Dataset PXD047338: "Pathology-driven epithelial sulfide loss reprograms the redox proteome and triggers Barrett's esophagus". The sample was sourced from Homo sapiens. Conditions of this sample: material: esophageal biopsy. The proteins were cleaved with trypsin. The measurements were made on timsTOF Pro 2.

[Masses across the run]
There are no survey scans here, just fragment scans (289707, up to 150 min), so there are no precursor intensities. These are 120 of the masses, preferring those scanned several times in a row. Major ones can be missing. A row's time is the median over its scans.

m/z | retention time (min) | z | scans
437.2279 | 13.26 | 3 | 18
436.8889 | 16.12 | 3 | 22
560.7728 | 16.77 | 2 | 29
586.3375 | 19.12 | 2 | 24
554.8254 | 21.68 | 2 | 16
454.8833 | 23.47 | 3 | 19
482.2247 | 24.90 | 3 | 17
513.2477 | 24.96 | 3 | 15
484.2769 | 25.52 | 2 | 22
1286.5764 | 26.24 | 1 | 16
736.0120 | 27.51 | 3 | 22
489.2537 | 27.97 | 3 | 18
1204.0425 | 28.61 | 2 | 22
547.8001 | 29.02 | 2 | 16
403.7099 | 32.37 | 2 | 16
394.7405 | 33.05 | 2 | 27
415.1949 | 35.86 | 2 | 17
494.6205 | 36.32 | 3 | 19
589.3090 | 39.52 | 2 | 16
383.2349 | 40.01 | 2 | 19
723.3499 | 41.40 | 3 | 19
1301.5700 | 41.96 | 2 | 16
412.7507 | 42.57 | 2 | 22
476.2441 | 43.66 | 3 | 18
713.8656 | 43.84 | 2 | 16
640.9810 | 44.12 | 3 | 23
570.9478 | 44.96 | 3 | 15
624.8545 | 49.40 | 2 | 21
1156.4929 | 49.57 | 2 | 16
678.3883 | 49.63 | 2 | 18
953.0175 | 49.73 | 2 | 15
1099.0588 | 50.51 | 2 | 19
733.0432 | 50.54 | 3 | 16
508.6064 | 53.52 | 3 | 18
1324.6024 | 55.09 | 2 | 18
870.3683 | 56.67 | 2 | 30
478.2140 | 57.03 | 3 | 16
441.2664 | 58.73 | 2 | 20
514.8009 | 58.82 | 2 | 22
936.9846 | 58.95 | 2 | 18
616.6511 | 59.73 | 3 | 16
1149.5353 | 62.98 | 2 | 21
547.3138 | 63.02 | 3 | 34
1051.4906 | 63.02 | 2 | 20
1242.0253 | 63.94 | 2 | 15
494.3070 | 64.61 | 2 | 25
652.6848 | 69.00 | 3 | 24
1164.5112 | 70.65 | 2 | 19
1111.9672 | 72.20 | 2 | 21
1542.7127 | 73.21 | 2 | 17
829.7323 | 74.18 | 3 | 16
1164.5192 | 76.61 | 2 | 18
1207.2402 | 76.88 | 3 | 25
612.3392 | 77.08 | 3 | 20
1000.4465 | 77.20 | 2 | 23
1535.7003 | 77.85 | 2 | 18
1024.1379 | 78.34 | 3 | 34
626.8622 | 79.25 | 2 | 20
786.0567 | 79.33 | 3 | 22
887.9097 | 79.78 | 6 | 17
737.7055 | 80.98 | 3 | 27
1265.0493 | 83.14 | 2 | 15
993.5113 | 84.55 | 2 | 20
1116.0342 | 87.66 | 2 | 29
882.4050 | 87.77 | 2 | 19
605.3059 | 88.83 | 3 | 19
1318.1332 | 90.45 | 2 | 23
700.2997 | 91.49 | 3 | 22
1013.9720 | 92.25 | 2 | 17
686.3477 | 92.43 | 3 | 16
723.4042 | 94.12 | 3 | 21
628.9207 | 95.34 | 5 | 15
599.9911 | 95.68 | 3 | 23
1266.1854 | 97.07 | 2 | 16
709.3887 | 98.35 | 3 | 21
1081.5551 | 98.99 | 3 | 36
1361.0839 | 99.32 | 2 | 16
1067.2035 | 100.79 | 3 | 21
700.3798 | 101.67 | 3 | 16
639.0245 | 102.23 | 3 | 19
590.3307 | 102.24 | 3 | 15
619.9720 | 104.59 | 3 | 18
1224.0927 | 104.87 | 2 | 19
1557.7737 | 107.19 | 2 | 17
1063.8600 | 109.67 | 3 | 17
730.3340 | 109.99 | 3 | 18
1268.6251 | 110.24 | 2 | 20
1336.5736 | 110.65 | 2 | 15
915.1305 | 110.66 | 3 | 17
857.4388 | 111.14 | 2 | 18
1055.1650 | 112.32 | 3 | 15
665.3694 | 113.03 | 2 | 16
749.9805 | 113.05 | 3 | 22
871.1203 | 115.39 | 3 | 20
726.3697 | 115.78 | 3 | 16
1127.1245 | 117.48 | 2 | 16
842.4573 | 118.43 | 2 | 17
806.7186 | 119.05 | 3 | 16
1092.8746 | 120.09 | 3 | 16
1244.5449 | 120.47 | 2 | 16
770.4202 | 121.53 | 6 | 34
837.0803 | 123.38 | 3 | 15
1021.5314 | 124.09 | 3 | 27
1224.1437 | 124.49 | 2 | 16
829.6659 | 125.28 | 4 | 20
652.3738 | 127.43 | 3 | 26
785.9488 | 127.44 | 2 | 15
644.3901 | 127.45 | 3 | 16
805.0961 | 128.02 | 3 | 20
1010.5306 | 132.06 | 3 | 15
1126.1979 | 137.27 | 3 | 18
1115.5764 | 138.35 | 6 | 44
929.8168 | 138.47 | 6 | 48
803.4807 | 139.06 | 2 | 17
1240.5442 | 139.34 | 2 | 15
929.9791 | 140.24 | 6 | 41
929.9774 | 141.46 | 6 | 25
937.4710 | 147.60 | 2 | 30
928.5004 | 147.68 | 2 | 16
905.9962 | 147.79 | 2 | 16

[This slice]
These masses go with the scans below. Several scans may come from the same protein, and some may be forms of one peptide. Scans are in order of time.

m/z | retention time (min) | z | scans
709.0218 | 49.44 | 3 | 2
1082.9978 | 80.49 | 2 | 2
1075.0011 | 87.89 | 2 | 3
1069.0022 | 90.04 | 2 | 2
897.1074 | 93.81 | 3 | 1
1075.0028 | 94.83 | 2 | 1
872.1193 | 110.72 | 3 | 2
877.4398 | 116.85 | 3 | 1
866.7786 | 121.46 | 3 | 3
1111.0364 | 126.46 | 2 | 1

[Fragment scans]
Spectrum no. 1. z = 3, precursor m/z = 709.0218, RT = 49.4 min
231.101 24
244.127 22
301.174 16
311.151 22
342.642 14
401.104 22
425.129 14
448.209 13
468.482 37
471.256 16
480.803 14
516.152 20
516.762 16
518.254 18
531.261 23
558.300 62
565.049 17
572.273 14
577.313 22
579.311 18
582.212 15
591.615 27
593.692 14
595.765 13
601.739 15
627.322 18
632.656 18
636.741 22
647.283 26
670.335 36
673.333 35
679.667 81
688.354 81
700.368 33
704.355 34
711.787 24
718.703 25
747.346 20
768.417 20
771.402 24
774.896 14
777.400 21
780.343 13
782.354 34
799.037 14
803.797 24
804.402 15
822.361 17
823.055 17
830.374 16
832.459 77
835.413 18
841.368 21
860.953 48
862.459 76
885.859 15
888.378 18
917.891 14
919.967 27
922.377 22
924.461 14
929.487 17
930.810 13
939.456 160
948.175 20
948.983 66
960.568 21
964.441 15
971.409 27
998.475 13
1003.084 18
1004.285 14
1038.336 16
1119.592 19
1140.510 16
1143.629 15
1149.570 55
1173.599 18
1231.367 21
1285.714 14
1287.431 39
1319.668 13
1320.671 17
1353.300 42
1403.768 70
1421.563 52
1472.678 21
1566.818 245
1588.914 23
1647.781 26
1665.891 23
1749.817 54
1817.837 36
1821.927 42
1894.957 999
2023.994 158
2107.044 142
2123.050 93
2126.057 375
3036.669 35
Identified fragments: none made
Assignment: unidentified

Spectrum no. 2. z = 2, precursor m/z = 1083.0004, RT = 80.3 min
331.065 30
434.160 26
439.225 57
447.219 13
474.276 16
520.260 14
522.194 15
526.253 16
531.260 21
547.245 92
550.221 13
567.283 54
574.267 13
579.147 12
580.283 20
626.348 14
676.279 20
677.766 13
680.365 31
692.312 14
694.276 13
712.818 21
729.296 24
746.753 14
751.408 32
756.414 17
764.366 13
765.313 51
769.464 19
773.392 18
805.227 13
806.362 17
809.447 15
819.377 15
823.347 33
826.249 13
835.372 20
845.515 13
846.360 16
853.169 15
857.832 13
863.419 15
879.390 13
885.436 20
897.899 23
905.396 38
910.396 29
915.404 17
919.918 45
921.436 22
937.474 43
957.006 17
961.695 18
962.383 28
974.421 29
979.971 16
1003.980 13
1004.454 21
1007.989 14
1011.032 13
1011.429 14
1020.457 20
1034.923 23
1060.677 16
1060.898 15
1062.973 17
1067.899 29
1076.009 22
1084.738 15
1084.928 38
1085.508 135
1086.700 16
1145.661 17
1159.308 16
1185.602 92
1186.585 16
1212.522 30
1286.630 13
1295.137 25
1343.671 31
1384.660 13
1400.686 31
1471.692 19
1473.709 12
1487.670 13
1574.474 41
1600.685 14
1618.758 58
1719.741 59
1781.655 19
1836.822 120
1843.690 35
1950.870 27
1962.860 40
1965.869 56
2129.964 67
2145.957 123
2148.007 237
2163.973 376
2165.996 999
Identified fragments: 1836.822 y16, 547.245 b4, 1185.602 y10, 1618.758 y15, 439.225 y3, 567.283 y4, 765.313 b6, 937.474 y8, 751.408 y6, 1343.671 y12, 680.365 y5, 1400.686 y13, 974.421 y17-NH3^2, 910.396 y16-NH3^2, 962.383 b9-H2O, 676.279 b5-H2O, 1471.692 y14, 863.419 y7-NH3, 1286.630 y11, 694.276 b5
Assignment: SLQW(diox)M(ox)AGGTFTGEALQYTR
Reliability: very likely
Source protein: Collagen alpha-1(VI) chain (COL6A1, P12109)

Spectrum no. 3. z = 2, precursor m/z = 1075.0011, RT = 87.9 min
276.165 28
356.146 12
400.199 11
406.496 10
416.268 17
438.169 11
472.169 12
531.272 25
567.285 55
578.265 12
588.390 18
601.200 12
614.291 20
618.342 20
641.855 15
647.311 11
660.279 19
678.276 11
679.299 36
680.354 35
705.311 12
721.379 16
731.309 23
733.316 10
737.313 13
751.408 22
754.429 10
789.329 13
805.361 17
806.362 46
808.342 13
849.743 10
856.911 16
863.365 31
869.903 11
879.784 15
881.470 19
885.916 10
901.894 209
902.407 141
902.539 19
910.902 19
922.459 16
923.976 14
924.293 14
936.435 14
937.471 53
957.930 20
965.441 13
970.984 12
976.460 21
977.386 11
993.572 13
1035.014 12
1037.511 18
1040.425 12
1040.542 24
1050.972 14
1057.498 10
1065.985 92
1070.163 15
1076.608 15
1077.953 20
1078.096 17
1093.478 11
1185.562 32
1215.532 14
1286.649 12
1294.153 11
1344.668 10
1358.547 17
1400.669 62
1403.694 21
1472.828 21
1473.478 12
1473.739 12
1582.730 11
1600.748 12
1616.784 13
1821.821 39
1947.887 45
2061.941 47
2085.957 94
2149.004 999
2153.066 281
Relative to scan 2, the neutral mass is about 16.00 Da lighter. Recurring here: that scan's y4, y6, y8, y11 and y13. Shifted by that mass: that scan's b5 to 678.276.
Identified fragments: 901.894 y16-H2O^2, 902.407 y16-NH3^2, 1065.985 precursor-H2O^2, 1400.669 y13, 567.285 y4, 937.471 y8, 2061.941 y18, 806.362 b7, 1185.562 y10, 863.365 b8, 276.165 y2, 731.309 b6-H2O, 751.408 y6, 614.291 b5-CH4SO, 910.902 y16^2, 660.279 b5-H2O, 789.329 b7-NH3, 1286.649 y11, 1600.748 y15-H2O, 1582.730 b15, 678.276 b5, 1093.478 b10-H2O
Assignment: SLQW(ox)M(ox)AGGTFTGEALQYTR
Reliability: likely
Source protein: Collagen alpha-1(VI) chain (COL6A1, P12109), if the peptide is right

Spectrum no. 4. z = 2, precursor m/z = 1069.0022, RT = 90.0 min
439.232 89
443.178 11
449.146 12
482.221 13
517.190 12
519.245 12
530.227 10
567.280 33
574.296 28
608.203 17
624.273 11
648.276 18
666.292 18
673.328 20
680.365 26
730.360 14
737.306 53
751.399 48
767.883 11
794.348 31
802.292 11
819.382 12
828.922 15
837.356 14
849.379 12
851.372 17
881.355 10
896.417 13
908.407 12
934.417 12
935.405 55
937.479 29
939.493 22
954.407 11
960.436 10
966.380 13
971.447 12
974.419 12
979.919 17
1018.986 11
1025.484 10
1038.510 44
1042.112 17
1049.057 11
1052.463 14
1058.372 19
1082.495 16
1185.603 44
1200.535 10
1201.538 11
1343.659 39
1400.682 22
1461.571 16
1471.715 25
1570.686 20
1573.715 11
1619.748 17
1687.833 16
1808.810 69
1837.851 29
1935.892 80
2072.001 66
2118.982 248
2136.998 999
Against scan 2, the neutral mass is about 28.00 Da lighter. Recurring here: scan 2's y4, y5, y6, y8, y10, y12, y13 and y14. Moved by the same mass: that scan's b5 to 666.292, y16 to 1808.810.
Identified fragments: 2136.998 precursor, 439.232 y3, 1808.810 y16, 935.405 b9-NH3, 751.399 y6, 1185.603 y10, 1038.510 y9, 1343.659 y12, 567.280 y4, 794.348 b7, 937.479 y8, 680.365 y5, 1471.715 y14, 1400.682 y13, 673.328 b6-CH4SO, 648.276 b5-H2O, 666.292 b5, 851.372 b8, 896.417 y16-NH3^2, 934.417 b9-H2O, 1201.538 b11+i, 1200.535 b11, 960.436 y17-NH3^2, 1025.484 y18^2
Assignment: SLQW(kyn)M(ox)AGGTFTGEALQYTR
Reliability: very likely
Source protein: Collagen alpha-1(VI) chain (COL6A1, P12109)

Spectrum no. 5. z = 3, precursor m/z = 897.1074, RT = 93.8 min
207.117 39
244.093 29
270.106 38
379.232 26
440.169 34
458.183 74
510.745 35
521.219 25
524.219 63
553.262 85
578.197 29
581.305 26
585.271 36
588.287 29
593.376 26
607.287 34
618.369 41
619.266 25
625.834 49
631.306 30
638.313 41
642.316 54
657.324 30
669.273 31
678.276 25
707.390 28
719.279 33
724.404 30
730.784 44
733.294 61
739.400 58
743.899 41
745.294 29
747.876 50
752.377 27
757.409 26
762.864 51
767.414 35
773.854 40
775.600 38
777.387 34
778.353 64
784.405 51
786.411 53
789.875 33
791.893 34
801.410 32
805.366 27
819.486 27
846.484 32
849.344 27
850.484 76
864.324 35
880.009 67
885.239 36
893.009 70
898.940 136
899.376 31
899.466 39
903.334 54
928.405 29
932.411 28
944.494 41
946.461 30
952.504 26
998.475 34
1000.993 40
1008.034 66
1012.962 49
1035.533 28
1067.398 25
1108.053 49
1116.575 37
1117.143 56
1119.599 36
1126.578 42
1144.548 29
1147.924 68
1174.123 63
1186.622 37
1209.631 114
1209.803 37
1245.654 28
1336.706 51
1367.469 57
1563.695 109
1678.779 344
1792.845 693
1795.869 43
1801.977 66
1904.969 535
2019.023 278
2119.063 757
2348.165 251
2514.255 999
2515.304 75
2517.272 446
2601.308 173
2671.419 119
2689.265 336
Identified fragments: none made
Assignment: not identified

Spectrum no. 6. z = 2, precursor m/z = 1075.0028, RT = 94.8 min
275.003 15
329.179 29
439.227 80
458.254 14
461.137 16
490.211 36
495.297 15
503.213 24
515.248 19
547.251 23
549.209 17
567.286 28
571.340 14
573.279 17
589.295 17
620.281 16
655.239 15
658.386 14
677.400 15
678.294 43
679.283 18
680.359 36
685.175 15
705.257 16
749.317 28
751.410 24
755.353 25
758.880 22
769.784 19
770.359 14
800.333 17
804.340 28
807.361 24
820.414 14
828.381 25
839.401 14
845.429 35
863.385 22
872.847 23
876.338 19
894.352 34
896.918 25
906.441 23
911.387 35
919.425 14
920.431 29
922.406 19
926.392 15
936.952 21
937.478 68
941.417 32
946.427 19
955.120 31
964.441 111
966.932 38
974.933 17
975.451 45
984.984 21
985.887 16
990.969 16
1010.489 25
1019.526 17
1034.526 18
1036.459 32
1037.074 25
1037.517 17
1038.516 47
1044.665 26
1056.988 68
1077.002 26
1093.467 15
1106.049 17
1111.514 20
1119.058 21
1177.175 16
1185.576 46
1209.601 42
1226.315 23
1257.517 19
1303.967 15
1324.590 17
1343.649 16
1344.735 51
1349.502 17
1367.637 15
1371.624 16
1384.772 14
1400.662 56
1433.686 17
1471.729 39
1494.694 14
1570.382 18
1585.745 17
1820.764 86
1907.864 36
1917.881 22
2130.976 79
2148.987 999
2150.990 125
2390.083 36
Relative to scan 2, this peptide measures about 16.00 Da lighter. Shared peaks include that scan's y3, y4, y5, y6, y8, y10, y12 and y13. Moved by the same mass: that scan's b5 to 678.294, b6 to 749.317.
Identified fragments: 2148.987 precursor, 439.227 y3, 937.478 y8, 1400.662 y13, 1038.516 y9, 1185.576 y10, 678.294 b5, 1471.729 y14, 680.359 y5, 920.431 y8-NH3, 329.179 b3, 749.317 b6, 567.286 y4, 751.410 y6, 863.385 b8, 515.248 b4, 946.427 b9-H2O, 974.933 y17^2, 1343.649 y12, 1093.467 b10-H2O
Assignment: SLQWM(diox)AGGTFTGEALQYTR
Reliability: toss-up
Alternatives: SLQW(diox)MAGGTFTGEALQYTR - toss-up
Source protein: Collagen alpha-1(VI) chain (COL6A1, P12109)

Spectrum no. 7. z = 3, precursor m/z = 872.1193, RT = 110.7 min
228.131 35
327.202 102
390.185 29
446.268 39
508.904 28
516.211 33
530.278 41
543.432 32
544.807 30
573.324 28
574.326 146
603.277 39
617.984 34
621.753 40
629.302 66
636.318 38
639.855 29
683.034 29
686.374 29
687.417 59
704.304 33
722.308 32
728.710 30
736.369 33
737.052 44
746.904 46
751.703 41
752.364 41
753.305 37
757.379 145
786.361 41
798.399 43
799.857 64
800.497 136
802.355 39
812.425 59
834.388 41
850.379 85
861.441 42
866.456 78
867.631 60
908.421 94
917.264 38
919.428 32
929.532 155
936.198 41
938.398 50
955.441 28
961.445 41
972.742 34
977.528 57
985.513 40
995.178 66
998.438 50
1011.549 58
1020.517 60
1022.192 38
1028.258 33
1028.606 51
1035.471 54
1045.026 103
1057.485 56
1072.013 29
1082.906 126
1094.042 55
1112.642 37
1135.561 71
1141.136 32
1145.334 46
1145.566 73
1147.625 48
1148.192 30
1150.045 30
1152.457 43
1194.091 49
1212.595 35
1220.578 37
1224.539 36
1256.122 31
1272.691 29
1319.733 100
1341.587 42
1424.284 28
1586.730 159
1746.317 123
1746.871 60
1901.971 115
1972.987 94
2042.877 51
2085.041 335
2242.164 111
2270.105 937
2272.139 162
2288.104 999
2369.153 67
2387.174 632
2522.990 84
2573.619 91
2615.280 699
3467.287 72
Identified fragments: 2288.104 y20, 2270.105 y20-H2O, 2387.174 y21, 1586.730 b14, 929.532 y8, 574.326 y5, 800.497 y7, 327.202 b3, 1135.561 y20-H2O^2, 2369.153 y21-H2O, 687.417 y6, 1028.606 y9, 1194.091 y21^2, 834.388 b15-H2O^2, 446.268 y4, 1220.578 b22^2, 228.131 b2, 1272.691 y11, 955.441 b17-H2O^2
Assignment: NLVW(ox)NAGALHYSDEVEIIQGLTR
Reliability: long shot
Source protein: Collagen alpha-1(VI) chain (COL6A1, P12109), if the peptide is right

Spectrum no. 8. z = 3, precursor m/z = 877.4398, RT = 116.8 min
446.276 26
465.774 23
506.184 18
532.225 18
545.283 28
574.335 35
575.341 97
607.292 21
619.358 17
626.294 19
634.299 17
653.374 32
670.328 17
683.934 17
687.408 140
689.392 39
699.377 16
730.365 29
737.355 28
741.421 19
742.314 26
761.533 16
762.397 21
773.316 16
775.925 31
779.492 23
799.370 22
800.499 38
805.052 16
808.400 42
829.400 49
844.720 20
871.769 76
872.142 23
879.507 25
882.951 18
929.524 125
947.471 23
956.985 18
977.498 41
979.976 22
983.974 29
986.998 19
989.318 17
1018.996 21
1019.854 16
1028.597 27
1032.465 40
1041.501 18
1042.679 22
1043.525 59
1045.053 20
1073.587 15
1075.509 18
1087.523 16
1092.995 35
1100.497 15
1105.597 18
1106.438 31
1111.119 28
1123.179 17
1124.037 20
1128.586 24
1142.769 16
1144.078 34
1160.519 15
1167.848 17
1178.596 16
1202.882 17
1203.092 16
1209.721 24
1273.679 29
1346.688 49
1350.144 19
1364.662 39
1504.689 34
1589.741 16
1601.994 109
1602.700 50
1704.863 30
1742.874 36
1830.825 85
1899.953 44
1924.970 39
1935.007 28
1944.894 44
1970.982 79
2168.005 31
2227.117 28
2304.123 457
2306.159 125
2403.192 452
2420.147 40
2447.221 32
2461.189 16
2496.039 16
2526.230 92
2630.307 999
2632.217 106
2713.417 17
Identified fragments: 2630.307 precursor, 2304.123 y20, 2403.192 y21, 687.408 y6, 929.524 y8, 1830.825 b16, 871.769 precursor-NH3^3, 1043.525 y19^2, 1602.700 b14, 977.498 y18-H2O^2, 800.499 y7, 574.335 y5, 2168.005 b19-NH3, 730.365 b6, 737.355 b13^2, 1028.597 y9, 446.276 y4
Assignment: NLVW(diox)NAGALHYSDEVEIIQGLTR
Reliability: very likely
Source protein: Collagen alpha-1(VI) chain (COL6A1, P12109)

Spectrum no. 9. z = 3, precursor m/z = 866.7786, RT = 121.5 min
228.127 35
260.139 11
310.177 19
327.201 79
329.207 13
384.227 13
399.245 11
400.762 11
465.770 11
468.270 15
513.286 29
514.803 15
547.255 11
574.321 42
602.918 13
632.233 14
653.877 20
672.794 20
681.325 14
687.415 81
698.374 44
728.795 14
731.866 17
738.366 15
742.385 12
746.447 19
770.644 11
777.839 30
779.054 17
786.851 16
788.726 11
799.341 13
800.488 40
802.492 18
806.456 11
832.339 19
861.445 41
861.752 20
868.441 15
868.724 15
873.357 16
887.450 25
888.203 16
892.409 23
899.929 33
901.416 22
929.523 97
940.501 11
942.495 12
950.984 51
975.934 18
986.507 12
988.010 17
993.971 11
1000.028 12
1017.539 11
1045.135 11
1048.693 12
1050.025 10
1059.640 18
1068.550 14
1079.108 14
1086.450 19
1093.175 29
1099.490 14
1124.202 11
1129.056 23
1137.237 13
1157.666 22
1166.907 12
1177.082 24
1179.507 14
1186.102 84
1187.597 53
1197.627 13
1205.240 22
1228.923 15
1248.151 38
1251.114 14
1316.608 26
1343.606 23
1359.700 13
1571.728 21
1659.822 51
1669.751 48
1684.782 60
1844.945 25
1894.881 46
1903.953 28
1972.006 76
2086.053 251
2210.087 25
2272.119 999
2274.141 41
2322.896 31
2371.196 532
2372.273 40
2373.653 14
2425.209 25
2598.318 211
Compared with scan 8, this peptide measures about 31.98 Da lighter. The peaks in common include scan 8's y5, y6, y7 and y8. Moved by the same mass: that scan's b6 to 698.374, y20 to 2272.119, y21 to 2371.196.
Identified fragments: 2272.119 y20, 2371.196 y21, 2086.053 y19, 2598.318 precursor, 929.523 y8, 1186.102 y21^2, 687.415 y6, 327.201 b3, 1972.006 y18, 1659.822 y14, 950.984 y17^2, 1894.881 b17-NH3, 698.374 b6, 574.321 y5, 800.488 y7, 899.929 b16^2, 513.286 b4, 2210.087 b20, 1177.082 y21-H2O^2, 1157.666 y10, 310.177 b3-NH3, 514.803 y9^2, 738.366 b7-NH3, 681.325 b6-NH3, 1359.700 y12, 942.495 y17-NH3^2, 986.507 y18^2
Assignment: NLVWNAGALHYSDEVEIIQGLTR
Reliability: near certain
Source protein: Collagen alpha-1(VI) chain (COL6A1, P12109)

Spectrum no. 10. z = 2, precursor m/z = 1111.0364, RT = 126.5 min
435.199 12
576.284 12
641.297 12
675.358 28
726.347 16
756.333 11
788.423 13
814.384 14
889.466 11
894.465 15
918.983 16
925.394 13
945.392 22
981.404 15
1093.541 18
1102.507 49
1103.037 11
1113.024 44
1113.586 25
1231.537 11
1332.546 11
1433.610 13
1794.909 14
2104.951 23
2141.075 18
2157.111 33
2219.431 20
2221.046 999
Identified fragments: 2221.046 precursor, 1102.507 precursor-NH3^2, 675.358 b6, 814.384 y15-H2O^2, 1433.610 y13, 788.423 b7, 641.297 y5, 576.284 b5, 1231.537 y11, 756.333 y6, 889.466 b8
Assignment: (pyro)-QFGFIVLTTSAGIM(ox)DHEEAR
Reliability: very likely
Source protein: Small ribosomal subunit protein uS8 (RPS15A, P62244)

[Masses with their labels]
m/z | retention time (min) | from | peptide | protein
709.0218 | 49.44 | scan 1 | no label | -
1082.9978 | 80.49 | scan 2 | SLQW(diox)M(ox)AGGTFTGEALQYTR | COL6A1
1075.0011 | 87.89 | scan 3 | SLQW(ox)M(ox)AGGTFTGEALQYTR (uncertain) | COL6A1, if the peptide is right
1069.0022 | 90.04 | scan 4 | SLQW(kyn)M(ox)AGGTFTGEALQYTR | COL6A1
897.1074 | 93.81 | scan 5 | no label | -
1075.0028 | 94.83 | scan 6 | SLQWM(diox)AGGTFTGEALQYTR (site uncertain) | COL6A1
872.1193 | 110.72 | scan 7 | NLVW(ox)NAGALHYSDEVEIIQGLTR (only a guess) | COL6A1, if the peptide is right
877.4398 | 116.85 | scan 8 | NLVW(diox)NAGALHYSDEVEIIQGLTR | COL6A1
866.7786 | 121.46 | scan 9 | NLVWNAGALHYSDEVEIIQGLTR | COL6A1
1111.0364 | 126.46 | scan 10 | (pyro)-QFGFIVLTTSAGIM(ox)DHEEAR | RPS15A

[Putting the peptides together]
- Scans 2, 4, 6, 8 and 9: 2 peptides of Collagen alpha-1(VI) chain (COL6A1, P12109). These scans cover residues 83-105 and 693-711 of its 1028 residues. Scans 3 and 7 may belong here too.